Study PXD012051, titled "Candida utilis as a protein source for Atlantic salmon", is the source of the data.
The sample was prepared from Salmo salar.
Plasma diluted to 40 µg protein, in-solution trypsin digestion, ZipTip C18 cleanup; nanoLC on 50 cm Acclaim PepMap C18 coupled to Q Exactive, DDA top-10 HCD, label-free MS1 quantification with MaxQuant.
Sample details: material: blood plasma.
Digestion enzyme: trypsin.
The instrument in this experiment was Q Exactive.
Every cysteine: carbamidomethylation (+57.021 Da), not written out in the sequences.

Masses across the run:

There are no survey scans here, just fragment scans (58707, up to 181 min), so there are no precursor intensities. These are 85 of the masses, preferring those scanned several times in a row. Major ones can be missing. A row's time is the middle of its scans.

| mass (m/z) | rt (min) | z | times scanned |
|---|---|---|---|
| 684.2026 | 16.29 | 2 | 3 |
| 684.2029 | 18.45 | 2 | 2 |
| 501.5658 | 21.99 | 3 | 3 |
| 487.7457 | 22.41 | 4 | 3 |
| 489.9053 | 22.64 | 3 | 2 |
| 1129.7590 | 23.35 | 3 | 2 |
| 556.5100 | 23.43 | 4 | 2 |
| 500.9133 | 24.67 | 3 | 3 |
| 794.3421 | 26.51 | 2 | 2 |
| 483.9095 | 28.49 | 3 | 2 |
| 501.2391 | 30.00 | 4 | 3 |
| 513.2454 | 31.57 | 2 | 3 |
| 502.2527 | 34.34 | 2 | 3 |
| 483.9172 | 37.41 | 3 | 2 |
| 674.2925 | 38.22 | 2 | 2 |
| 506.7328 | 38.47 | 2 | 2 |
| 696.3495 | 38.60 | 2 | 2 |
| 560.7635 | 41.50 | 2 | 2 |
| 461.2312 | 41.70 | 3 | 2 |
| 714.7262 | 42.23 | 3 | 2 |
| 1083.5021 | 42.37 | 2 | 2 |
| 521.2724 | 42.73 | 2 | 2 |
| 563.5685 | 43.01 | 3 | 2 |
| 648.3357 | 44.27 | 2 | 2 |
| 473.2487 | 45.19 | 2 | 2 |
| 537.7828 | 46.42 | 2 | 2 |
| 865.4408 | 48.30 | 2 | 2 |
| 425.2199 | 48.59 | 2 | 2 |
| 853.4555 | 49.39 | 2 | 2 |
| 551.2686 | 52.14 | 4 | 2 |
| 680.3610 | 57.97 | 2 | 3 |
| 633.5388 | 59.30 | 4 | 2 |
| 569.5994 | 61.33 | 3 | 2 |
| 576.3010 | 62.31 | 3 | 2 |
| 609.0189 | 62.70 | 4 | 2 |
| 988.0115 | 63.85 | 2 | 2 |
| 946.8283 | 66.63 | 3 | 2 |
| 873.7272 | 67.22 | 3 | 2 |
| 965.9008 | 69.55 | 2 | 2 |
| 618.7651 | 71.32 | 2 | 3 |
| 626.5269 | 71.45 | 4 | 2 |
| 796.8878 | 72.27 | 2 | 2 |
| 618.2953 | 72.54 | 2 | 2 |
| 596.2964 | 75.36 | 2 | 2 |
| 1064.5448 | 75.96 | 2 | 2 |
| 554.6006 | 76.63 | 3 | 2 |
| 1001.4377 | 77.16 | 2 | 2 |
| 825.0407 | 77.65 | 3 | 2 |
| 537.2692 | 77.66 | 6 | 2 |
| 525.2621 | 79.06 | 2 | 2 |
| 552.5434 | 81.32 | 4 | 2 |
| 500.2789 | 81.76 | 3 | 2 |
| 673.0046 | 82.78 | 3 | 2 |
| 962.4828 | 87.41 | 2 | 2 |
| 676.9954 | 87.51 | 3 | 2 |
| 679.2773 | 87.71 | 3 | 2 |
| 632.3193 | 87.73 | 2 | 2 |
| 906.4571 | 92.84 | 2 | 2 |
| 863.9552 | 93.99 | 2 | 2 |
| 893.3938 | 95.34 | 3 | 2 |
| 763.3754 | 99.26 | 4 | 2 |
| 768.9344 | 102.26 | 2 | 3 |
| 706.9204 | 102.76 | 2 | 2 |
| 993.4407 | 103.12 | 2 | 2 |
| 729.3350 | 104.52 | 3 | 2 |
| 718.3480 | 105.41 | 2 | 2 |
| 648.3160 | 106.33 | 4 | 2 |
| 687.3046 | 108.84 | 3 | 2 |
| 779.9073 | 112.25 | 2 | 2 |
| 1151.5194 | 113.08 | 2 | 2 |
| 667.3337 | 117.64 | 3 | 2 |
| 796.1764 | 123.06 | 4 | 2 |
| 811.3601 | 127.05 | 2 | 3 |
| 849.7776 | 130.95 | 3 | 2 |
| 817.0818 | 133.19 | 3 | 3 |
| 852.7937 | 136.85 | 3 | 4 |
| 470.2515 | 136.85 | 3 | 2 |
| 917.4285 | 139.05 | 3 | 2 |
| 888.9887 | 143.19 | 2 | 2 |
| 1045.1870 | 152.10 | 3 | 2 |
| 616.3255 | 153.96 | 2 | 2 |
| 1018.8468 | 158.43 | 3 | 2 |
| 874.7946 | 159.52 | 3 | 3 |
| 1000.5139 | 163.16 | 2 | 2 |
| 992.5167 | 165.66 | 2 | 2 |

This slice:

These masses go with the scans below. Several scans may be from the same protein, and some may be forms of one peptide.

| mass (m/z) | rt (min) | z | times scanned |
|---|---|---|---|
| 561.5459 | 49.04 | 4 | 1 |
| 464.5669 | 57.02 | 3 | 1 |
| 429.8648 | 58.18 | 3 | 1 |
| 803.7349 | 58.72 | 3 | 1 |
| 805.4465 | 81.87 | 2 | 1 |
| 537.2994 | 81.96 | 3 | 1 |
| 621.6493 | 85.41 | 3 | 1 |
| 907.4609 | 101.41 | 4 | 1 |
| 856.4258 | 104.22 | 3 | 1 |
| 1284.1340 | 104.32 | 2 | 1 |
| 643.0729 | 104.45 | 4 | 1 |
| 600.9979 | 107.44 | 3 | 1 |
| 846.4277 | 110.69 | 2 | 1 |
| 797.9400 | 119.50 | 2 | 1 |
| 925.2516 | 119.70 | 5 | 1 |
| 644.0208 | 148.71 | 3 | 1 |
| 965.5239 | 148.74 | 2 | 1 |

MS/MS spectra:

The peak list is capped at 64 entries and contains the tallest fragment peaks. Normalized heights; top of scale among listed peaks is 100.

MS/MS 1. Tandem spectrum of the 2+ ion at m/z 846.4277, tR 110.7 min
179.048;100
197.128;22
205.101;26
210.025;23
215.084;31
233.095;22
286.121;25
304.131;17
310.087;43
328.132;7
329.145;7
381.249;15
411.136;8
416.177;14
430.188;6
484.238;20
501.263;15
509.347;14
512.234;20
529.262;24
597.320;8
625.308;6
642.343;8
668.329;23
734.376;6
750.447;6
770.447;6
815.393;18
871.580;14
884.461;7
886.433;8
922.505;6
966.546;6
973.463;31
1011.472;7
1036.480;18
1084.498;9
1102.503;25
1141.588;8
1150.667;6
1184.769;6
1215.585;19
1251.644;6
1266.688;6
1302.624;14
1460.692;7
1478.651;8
Rank 1: LSDNVLKPVIAMTMC
Probability: 99%
From: Pentraxin family member (CRP, B5X672)
Assignments: 179.048 = y1; 286.121 = int. AMT-H2O; 304.131 = int. AMT; 310.087 = y2; 329.145 = int. DNV; 381.249 = int. PVIA; 411.136 = y3; 416.177 = int. SDNV; 430.188 = b4; 501.263 = a5; 512.234 = b5-NH3; 529.262 = b5; 625.308 = b6-NH3; 642.343 = b6; 770.447 = b7; 966.546 = b9; 1150.667 = b11

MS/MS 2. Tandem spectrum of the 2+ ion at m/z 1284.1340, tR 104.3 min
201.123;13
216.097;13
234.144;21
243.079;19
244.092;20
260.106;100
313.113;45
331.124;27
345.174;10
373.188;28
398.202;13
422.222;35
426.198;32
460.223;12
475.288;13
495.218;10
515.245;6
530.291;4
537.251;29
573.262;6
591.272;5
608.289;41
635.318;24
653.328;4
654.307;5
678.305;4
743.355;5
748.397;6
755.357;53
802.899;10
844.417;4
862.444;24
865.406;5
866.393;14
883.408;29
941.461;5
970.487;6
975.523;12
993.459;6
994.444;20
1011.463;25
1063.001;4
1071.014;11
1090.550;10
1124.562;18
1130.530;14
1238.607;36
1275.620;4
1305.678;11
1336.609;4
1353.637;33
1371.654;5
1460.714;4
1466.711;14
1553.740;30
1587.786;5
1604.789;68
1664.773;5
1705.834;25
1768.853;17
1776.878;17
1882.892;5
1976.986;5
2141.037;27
Rank 1: DQSLFSLATPSDSKDINLCLQSK
Probability: 99%
From: Pentraxin family member (CRP, B5X672)
Assignments: 216.097 = a2; 234.144 = y2; 244.092 = b2; 313.113 = b3-H2O; 331.124 = b3; 345.174 = y3-NH3; 426.198 = b4-H2O; 475.288 = y4; 515.245 = int. PSDSK; 573.262 = b5-H2O; 591.272 = b5; 635.318 = y5; 678.305 = b6; 748.397 = y6; 802.899 = y14++; 844.417 = b8-H2O; 975.523 = y8; 1090.550 = y9; 1130.530 = b11-NH3; 1275.620 = precursor-NH3++; 1305.678 = y11; 1587.786 = y14-NH3; 1604.789 = y14; 1705.834 = b16; 1776.878 = y16; 1976.986 = y18

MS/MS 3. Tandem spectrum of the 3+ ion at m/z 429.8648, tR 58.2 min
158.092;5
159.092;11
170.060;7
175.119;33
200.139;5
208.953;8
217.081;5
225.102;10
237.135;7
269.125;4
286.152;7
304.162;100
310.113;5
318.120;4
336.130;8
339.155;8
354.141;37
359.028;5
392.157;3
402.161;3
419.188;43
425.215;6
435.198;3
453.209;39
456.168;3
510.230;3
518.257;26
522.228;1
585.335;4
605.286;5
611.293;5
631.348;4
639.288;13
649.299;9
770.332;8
Rank 1: DTHVWMVDER
Probability: 99%
From: GDH/6PGL endoplasmic bifunctional protein (LOC106582765, A0A1S3P282)
Assignments: 158.092 = y1-NH3; 159.092 = imm W; 175.119 = y1; 217.081 = b2; 237.135 = int. HV; 286.152 = y2-H2O; 304.162 = y2; 336.130 = b3-H2O; 354.141 = b3; 402.161 = y3-NH3; 419.188 = y3; 425.215 = a4; 435.198 = b7++; 453.209 = b4; 518.257 = y4; 611.293 = a5; 639.288 = b5; 649.299 = y5; 770.332 = b6

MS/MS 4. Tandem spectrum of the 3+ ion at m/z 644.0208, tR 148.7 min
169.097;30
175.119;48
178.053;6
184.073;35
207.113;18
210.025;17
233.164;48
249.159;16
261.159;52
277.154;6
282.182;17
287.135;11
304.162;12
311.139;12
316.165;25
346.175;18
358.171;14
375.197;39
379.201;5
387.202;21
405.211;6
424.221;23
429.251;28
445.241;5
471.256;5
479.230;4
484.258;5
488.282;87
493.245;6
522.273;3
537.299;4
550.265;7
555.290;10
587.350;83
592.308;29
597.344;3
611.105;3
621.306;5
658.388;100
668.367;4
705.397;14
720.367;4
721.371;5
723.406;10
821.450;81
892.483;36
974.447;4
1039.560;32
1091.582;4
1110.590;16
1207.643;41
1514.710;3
Rank 1: LFYLSVPAFAYAVIAER
Probability: 99%
From: GDH/6PGL endoplasmic bifunctional protein (LOC106582765, A0A1S3P282)
Assignments: 169.097 = int. PA; 175.119 = y1; 233.164 = a2; 249.159 = int. YL-CO; 261.159 = b2; 277.154 = int. YL; 287.135 = y2-NH3; 304.162 = y2; 311.139 = int. FY; 316.165 = int. PAF; 358.171 = y3-NH3; 375.197 = y3; 387.202 = int. PAFA; 405.211 = int. AYAV; 424.221 = b3; 471.256 = y4-NH3; 488.282 = y4; 550.265 = int. PAFAY; 587.350 = y5; 621.306 = int. PAFAYA; 658.388 = y6; 705.397 = b6-H2O; 723.406 = b6; 821.450 = y7; 892.483 = y8; 1039.560 = y9; 1091.582 = b10-H2O; 1110.590 = y10; 1207.643 = y11

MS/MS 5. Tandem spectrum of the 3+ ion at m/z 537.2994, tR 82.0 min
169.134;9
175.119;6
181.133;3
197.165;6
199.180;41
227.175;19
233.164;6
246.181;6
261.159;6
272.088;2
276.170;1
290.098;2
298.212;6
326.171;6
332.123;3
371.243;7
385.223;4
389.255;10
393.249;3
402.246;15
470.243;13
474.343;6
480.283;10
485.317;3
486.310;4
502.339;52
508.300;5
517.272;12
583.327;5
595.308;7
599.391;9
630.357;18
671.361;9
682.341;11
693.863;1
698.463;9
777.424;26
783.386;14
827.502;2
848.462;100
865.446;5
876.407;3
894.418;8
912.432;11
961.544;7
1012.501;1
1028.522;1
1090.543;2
Rank 1: KFIIPVETSDSFVK
Probability: 99%
From: Pentraxin family member (CRP, B5X672)
Assignments: 246.181 = y2; 272.088 = int. SDS-H2O; 276.170 = b2; 290.098 = int. SDS; 326.171 = int. PVE; 371.243 = b3-H2O; 389.255 = b3; 393.249 = y3; 474.343 = a4; 480.283 = y4; 485.317 = b4-NH3; 502.339 = b4; 508.300 = b9++; 595.308 = y5; 599.391 = b5; 682.341 = y6; 698.463 = b6; 783.386 = y7; 827.502 = b7; 894.418 = y8-H2O; 912.432 = y8; 1090.543 = y10-H2O
Probably co-isolated: IIAFIDQVR, 2+, precursor 537.82. Ions: 175.119 = y1; 227.175 = b2; 298.212 = b3; 402.246 = y3; 517.272 = y4; 630.357 = y5; 777.424 = y6; 848.462 = y7; 961.544 = y8

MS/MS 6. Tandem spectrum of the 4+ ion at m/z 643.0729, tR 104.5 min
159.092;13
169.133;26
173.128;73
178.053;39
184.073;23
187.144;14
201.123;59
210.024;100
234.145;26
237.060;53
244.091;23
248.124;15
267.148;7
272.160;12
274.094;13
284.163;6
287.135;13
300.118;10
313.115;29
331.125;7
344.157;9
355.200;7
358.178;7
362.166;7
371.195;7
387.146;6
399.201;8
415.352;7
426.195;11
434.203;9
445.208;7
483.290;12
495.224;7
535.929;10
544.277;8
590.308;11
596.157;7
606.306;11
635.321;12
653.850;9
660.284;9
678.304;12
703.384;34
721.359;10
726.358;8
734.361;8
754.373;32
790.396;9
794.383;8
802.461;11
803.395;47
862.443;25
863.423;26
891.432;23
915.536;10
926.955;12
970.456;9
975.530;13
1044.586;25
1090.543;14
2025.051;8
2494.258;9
Rank 1: DQSLFSLATPSDSKDINLCLQSK as its M+2 isotope
Probability: 90%
From: Pentraxin family member (CRP, B5X672)
Assignments: 234.145 = y2; 244.091 = b2; 313.115 = b3-H2O; 331.125 = b3; 426.195 = b4-H2O; 635.321 = y5; 678.304 = b6; 754.373 = y13++; 794.383 = y14-NH3++; 862.443 = b8; 975.530 = y8; 1090.543 = y9

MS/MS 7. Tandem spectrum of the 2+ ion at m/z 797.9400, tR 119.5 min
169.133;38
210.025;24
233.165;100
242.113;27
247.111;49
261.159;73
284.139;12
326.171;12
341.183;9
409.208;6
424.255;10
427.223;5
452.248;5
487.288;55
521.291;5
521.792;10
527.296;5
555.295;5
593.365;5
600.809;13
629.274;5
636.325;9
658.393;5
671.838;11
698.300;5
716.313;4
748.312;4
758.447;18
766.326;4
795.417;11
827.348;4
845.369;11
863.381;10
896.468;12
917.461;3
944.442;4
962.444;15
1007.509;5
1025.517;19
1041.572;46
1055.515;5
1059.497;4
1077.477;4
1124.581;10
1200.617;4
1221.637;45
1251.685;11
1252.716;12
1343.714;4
Rank 1: FIIPVETSDSFVKL
Probability: 99%
From: Pentraxin family member (CRP, B5X672)
Assignments: 233.165 = a2; 261.159 = b2; 326.171 = int. PVE; 593.365 = y5; 629.274 = int. PVETSD; 795.417 = y7; 896.468 = y8; 1007.509 = y9-H2O; 1025.517 = y9; 1124.581 = y10; 1221.637 = y11

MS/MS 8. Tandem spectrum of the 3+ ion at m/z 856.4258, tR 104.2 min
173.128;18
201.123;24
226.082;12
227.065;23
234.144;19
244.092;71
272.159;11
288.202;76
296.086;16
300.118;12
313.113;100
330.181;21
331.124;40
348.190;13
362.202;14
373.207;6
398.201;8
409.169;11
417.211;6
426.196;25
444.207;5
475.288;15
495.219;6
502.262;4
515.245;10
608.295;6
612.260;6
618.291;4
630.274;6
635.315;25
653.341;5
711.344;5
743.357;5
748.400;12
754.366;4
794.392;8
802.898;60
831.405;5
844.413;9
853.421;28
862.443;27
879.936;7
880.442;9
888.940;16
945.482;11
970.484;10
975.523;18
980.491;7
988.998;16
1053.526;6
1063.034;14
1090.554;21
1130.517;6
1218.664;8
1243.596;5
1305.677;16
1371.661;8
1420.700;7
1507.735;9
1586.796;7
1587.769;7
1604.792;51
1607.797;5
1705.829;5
The same neutral mass as scan 2, at another charge and at about the same time. Shared peaks include scan 2's y4, y5, y6, y8, y9, y11, y14 and y14++.
Rank 1: DQSLFSLATPSDSKDINLCLQSK
Probability: 99%
From: Pentraxin family member (CRP, B5X672)
Assignments: 173.128 = int. SL-CO; 201.123 = int. SL; 226.082 = b2-H2O; 227.065 = b2-NH3; 234.144 = y2; 244.092 = b2; 272.159 = int. SLA; 300.118 = int. PSD; 313.113 = b3-H2O; 330.181 = int. SLF-H2O; 331.124 = b3; 348.190 = int. SLF; 362.202 = y3; 373.207 = int. SLAT; 426.196 = b4-H2O; 444.207 = b4; 475.288 = y4; 515.245 = int. PSDSK; 618.291 = y5-NH3; 630.274 = int. PSDSKD; 635.315 = y5; 653.341 = y11++; 748.400 = y6; 754.366 = y13++; 794.392 = y14-NH3++; 802.898 = y14++; 844.413 = b8-H2O; 853.421 = b16++; 879.936 = y16-H2O++; 880.442 = y16-H2O++ isotope; 888.940 = y16++; 945.482 = y17++; 975.523 = y8; 980.491 = y18-NH3++; 988.998 = y18++; 1053.526 = y19-H2O++; 1090.554 = y9; 1305.677 = y11; 1420.700 = y12; 1507.735 = y13; 1587.769 = y14-NH3; 1604.792 = y14; 1705.829 = b16

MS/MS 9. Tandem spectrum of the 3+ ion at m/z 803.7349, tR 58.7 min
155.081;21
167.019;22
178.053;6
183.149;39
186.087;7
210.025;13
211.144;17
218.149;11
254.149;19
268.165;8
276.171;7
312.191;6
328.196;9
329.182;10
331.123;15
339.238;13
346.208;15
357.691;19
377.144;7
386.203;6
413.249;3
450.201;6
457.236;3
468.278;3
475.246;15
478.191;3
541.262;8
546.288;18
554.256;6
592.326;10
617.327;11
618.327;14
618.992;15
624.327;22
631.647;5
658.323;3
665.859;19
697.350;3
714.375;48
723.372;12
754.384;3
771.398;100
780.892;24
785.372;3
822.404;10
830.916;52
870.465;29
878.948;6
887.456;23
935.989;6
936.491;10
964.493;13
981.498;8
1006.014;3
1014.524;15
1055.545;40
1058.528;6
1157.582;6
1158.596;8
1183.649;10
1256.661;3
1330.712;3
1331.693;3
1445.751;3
Rank 1: unassigned

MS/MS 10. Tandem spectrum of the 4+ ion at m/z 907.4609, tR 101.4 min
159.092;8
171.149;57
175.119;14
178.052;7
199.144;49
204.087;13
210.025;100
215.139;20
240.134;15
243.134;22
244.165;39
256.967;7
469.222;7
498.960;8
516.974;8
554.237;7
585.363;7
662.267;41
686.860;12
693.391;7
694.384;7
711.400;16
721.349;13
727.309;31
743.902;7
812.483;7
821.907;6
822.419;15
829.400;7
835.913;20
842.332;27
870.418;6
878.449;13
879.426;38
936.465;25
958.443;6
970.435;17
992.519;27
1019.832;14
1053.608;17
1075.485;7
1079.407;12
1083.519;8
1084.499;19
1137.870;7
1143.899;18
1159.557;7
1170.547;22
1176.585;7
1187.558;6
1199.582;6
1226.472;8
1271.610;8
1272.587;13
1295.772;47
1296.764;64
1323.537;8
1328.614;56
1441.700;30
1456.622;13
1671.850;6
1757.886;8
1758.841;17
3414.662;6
Rank 1: VVLEKPFGHDFSSAQLLSTQLGTSLKDEEMYR as its M+1 isotope
Probability: 99%
From: GDH/6PGL endoplasmic bifunctional protein (LOC106582765, A0A1S3P282)
Assignments: 171.149 = a2; 175.119 = y1; 199.144 = b2; 469.222 = y3; 554.237 = int. PFGHD; 721.349 = y12++; 727.309 = y5; 821.907 = b15++; 835.913 = y14++; 842.332 = y6; 870.418 = y15-H2O++; 878.449 = b16++; 879.426 = y15++; 970.435 = y7; 992.519 = y17++; 1019.832 = y27+++; 1083.519 = y8; 1170.547 = y9; 1271.610 = y10; 1328.614 = y11; 1441.700 = y12

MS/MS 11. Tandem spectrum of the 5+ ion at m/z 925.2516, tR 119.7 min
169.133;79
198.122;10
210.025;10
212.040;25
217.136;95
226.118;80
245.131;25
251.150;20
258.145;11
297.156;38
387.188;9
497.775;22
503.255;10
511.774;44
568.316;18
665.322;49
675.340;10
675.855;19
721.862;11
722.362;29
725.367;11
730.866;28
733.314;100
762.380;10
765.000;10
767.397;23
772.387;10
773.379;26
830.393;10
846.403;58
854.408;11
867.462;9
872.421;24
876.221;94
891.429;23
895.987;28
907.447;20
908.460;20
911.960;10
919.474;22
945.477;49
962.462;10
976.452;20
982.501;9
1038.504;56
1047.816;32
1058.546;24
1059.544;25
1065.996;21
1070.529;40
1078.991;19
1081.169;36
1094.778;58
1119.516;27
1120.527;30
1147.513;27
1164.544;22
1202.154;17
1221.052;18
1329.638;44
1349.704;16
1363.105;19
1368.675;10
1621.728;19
Rank 1: no reliable match

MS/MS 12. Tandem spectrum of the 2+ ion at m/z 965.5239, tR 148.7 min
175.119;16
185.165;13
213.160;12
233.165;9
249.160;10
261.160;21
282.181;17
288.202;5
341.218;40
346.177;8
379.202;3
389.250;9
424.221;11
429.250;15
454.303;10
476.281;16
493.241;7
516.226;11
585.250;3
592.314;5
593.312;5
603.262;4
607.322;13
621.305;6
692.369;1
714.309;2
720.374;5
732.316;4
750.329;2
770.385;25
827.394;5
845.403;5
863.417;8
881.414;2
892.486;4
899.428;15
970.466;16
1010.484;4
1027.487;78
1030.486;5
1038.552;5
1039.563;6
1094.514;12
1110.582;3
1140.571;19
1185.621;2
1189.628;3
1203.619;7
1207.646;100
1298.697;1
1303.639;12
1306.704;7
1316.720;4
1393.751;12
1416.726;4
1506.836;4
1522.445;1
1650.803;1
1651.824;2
The same neutral mass as scan 4, in a different charge state and at about the same time. Shared peaks include that scan's b2, b3, y1, y8, y9, y10 and y11.
Rank 1: LFYLSVPAFAYAVIAER
Probability: 99%
From: GDH/6PGL endoplasmic bifunctional protein (LOC106582765, A0A1S3P282)
Assignments: 175.119 = y1; 233.165 = a2; 261.160 = b2; 424.221 = b3; 621.305 = int. PAFAYA; 892.486 = y8; 1038.552 = b9; 1039.563 = y9; 1110.582 = y10; 1189.628 = y11-H2O; 1207.646 = y11; 1306.704 = y12; 1393.751 = y13; 1506.836 = y14

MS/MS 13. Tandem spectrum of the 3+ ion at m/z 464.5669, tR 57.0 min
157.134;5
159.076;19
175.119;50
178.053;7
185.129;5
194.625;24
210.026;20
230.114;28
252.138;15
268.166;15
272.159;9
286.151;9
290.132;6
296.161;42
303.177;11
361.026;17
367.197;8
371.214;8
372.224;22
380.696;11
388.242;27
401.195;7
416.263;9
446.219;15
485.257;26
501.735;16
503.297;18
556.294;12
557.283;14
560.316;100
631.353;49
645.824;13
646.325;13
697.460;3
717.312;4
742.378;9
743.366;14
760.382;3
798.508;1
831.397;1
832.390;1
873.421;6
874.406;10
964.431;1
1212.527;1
Rank 1: TGLTQMWAN(+0.98)GRR
Probability: 99%
From: Pentraxin family member (CRP, B5X672)
Assignments: 159.076 = b2; 175.119 = y1; 194.625 = y3++; 252.138 = y4++; 272.159 = b3; 371.214 = y3-NH3; 380.696 = y6++; 388.242 = y3; 446.219 = y7++; 485.257 = y4-H2O; 501.735 = y8-NH3++; 557.283 = y5-NH3; 645.824 = y11++; 646.325 = y11++ isotope; 743.366 = y6-NH3; 760.382 = y6; 874.406 = y7-NH3

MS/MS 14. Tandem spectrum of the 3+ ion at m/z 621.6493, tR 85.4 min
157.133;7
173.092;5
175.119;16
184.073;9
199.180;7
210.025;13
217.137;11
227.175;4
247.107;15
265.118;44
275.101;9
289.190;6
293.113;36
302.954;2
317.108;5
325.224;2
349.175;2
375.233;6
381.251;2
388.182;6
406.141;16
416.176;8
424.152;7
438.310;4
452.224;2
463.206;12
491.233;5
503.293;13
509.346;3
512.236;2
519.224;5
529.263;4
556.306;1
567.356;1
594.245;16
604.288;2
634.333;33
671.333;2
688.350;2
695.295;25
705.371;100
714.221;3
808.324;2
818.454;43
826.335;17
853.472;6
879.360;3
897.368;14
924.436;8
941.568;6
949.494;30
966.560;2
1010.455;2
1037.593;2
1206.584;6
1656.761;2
Rank 1: SDNVLKPVIAMTMCQR
Probability: 99%
From: Pentraxin family member (CRP, B5X672)
Assignments: 175.119 = y1; 317.108 = b3; 325.224 = int. KPV; 381.251 = int. PVIA; 388.182 = a4; 416.176 = b4; 463.206 = y3; 512.236 = b5-NH3; 529.263 = b5; 594.245 = y4; 695.295 = y5; 808.324 = y6-H2O; 826.335 = y6; 853.472 = b8; 879.360 = y7-H2O; 897.368 = y7; 966.560 = b9; 1010.455 = y8; 1037.593 = b10; 1206.584 = y10

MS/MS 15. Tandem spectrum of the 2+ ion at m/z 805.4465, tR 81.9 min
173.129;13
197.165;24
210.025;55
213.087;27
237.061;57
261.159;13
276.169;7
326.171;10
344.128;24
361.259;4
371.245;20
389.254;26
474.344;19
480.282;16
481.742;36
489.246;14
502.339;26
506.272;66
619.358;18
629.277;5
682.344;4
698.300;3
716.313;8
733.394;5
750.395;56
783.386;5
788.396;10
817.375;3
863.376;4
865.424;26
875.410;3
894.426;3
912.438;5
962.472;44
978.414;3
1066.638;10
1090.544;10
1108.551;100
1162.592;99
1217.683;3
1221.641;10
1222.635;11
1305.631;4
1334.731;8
Same neutral mass as scan 5, in a different charge state and at about the same time. Shared peaks include scan 5's b2, b3, b4, y4, y6, y7 and y8.
Rank 1: KFIIPVETSDSFVK
Probability: 99%
From: Pentraxin family member (CRP, B5X672)
Assignments: 276.169 = b2; 326.171 = int. PVE; 361.259 = a3; 371.245 = b3-H2O; 389.254 = b3; 474.344 = a4; 480.282 = y4; 502.339 = b4; 629.277 = int. PVETSD; 682.344 = y6; 783.386 = y7; 894.426 = y8-H2O; 912.438 = y8; 1090.544 = y10-H2O; 1108.551 = y10; 1221.641 = y11; 1222.635 = y11 isotope; 1334.731 = y12

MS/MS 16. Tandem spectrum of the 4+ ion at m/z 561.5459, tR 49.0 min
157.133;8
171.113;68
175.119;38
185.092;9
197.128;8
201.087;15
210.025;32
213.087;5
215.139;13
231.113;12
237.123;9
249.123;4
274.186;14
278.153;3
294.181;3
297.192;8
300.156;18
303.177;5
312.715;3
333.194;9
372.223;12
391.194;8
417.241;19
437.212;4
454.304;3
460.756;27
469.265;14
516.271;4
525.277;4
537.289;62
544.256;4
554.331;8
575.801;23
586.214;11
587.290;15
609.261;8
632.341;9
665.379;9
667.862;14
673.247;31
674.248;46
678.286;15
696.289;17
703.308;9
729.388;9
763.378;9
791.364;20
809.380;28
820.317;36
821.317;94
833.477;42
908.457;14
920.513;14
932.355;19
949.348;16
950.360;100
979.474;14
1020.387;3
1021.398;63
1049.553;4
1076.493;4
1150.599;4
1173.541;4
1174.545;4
Rank 1: LDAHGDSLVALTESPAKPHQR as its M+1 isotope
Probability: 99%
From: GDH/6PGL endoplasmic bifunctional protein (LOC106582765, A0A1S3P282)
Assignments: 175.119 = y1; 297.192 = int. PAK; 300.156 = b3; 303.177 = y2; 333.194 = y5++; 417.241 = y7++; 437.212 = b4; 460.756 = y8++; 516.271 = y9-H2O++; 525.277 = y9++; 537.289 = y4; 575.801 = y10++; 609.261 = b6; 632.341 = y11++; 665.379 = y5; 667.862 = y12++; 678.286 = b7-H2O; 696.289 = b7; 791.364 = b8-H2O; 809.380 = b8; 833.477 = y7; 908.457 = b9; 920.513 = y8; 979.474 = b10; 1049.553 = y9; 1150.599 = y10

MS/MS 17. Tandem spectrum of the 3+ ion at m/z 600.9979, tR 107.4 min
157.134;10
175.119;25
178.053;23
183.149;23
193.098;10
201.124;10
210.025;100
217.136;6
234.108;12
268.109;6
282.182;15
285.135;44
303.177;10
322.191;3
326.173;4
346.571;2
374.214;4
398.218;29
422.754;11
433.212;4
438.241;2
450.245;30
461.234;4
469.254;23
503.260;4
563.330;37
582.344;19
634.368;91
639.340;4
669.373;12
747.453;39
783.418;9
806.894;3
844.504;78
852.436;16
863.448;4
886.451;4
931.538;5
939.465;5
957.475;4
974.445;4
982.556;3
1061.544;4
Rank 1: FHLALSGGSSPLALFQR
Probability: 99%
From: GDH/6PGL endoplasmic bifunctional protein (LOC106582765, A0A1S3P282)
Assignments: 175.119 = y1; 201.124 = int. LS; 282.182 = int. PLA; 285.135 = b2; 303.177 = y2; 398.218 = b3; 422.754 = y7++; 450.245 = y3; 469.254 = b4; 563.330 = y4; 582.344 = b5; 634.368 = y5; 669.373 = b6; 747.453 = y6; 783.418 = b8; 844.504 = y7; 852.436 = b9-H2O; 931.538 = y8; 939.465 = b10-H2O; 957.475 = b10

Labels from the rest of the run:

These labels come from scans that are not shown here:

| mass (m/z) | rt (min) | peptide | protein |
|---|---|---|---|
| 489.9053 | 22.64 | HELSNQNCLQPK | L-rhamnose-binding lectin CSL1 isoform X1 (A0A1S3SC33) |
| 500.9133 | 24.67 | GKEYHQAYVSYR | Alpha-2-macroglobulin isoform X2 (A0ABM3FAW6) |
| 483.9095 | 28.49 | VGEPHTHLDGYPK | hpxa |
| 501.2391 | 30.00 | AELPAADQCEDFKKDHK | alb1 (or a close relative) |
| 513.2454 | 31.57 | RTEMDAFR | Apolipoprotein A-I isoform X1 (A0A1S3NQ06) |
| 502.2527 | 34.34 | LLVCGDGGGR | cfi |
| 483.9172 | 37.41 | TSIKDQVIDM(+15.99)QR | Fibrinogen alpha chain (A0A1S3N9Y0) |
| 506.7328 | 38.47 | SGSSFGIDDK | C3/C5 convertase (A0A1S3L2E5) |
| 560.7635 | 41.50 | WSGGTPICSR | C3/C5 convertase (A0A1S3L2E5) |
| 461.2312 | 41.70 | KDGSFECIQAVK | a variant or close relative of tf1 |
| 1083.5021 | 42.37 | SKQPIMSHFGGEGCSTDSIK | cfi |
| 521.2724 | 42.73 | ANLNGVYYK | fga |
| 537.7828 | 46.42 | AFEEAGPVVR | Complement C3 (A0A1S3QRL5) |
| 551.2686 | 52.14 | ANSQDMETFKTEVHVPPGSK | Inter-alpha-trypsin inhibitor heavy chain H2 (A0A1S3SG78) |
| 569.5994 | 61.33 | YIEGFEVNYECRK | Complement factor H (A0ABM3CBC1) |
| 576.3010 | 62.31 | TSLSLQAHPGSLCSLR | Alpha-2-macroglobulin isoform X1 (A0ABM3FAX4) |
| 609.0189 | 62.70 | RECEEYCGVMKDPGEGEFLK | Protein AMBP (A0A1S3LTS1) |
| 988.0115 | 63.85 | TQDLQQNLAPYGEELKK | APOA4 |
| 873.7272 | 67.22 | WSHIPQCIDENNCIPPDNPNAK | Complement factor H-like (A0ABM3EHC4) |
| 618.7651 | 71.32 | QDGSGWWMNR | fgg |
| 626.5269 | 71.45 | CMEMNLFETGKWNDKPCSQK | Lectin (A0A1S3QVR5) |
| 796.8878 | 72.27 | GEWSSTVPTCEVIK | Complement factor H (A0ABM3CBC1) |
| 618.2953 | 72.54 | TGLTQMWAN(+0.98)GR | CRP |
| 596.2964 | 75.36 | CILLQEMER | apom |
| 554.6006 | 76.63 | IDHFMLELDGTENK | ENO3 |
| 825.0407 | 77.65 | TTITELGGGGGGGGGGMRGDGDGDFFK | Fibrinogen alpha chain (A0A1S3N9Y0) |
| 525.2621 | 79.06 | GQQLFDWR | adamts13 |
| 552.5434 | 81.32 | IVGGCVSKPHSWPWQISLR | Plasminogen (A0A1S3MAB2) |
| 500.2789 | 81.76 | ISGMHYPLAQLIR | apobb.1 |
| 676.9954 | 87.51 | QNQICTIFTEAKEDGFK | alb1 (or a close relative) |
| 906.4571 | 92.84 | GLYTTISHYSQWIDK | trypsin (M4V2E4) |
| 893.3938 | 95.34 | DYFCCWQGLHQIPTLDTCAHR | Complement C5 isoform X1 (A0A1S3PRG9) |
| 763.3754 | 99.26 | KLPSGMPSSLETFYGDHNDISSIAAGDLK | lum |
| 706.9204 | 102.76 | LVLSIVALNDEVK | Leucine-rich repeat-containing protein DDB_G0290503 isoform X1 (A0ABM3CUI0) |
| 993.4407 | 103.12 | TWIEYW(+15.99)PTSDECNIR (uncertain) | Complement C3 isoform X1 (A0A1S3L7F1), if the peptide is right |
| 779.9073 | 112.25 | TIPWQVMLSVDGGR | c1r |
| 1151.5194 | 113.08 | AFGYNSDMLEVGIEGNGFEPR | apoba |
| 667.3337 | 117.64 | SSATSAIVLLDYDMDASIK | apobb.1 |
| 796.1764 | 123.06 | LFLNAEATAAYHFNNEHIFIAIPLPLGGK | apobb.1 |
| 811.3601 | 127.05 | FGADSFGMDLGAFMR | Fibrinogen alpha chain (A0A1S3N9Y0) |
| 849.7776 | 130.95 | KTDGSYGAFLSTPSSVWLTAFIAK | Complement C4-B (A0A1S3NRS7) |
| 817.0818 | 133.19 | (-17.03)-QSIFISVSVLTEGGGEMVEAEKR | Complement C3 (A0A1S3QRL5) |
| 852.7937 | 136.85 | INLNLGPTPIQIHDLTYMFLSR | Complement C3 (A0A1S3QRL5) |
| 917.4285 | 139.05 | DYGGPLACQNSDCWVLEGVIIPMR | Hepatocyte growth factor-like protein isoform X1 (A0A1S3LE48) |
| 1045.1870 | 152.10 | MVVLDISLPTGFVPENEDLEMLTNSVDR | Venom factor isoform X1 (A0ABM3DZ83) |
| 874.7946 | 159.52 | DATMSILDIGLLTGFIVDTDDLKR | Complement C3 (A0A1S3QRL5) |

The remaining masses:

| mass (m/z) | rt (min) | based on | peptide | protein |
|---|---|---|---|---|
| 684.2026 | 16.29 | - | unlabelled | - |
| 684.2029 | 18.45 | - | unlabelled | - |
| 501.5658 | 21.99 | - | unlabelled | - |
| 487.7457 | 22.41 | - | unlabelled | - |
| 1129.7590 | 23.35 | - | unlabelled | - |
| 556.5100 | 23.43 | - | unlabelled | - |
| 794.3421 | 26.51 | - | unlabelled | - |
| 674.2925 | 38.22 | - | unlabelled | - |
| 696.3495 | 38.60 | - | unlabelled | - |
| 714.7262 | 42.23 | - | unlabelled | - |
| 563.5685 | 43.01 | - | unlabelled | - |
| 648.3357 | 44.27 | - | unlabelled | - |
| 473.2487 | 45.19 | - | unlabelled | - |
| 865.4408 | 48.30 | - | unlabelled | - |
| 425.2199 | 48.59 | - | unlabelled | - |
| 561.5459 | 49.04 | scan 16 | LDAHGDSLVALTESPAKPHQR as its M+1 isotope | GDH/6PGL endoplasmic bifunctional protein (A0A1S3P282) |
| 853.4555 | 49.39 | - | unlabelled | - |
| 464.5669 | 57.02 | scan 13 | TGLTQMWAN(+0.98)GRR | CRP |
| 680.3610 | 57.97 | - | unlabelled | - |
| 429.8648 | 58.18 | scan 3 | DTHVWMVDER | GDH/6PGL endoplasmic bifunctional protein (A0A1S3P282) |
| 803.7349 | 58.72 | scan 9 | unlabelled | - |
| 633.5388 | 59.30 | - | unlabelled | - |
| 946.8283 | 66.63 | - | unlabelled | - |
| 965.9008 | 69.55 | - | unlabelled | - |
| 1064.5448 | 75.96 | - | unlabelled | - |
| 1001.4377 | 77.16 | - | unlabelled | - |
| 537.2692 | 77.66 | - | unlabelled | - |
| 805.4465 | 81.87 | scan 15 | KFIIPVETSDSFVK | CRP |
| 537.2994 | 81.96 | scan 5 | KFIIPVETSDSFVK | CRP |
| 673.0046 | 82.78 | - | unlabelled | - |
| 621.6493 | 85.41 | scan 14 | SDNVLKPVIAMTMCQR | CRP |
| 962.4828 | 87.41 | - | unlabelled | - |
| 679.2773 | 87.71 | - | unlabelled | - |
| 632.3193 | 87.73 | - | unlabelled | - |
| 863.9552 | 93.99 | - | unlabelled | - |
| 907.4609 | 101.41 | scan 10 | VVLEKPFGHDFSSAQLLSTQLGTSLKDEEMYR as its M+1 isotope | GDH/6PGL endoplasmic bifunctional protein (A0A1S3P282) |
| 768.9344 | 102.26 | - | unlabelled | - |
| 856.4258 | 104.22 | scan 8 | DQSLFSLATPSDSKDINLCLQSK | CRP |
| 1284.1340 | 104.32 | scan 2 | DQSLFSLATPSDSKDINLCLQSK | CRP |
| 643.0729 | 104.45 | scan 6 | DQSLFSLATPSDSKDINLCLQSK as its M+2 isotope | CRP |
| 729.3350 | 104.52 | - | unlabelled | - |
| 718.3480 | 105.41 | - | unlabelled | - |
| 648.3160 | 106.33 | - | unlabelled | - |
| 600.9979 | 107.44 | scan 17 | FHLALSGGSSPLALFQR | GDH/6PGL endoplasmic bifunctional protein (A0A1S3P282) |
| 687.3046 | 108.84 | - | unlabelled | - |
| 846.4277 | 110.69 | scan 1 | LSDNVLKPVIAMTMC | CRP |
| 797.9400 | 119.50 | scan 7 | FIIPVETSDSFVKL | CRP |
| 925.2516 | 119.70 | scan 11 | unlabelled | - |
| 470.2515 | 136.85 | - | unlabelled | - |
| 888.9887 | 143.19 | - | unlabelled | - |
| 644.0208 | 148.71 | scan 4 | LFYLSVPAFAYAVIAER | GDH/6PGL endoplasmic bifunctional protein (A0A1S3P282) |
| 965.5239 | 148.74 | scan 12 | LFYLSVPAFAYAVIAER | GDH/6PGL endoplasmic bifunctional protein (A0A1S3P282) |
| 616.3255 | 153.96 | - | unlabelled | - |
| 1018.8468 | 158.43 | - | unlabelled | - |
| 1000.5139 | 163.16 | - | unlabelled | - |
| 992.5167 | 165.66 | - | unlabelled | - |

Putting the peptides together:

- Scans 1, 2, 5, 6, 7, 8, 13, 14 and 15: 6 peptides of Pentraxin family member (CRP, B5X672). These scans cover residues 32-62, 70-92 and 127-138 of its 231 residues.
- Scans 3, 4, 10, 12, 16 and 17: 5 peptides of GDH/6PGL endoplasmic bifunctional protein (LOC106582765, A0A1S3P282). These scans cover residues 147-163, 178-209, 589-605, 617-626 and 712-732 of its 795 residues.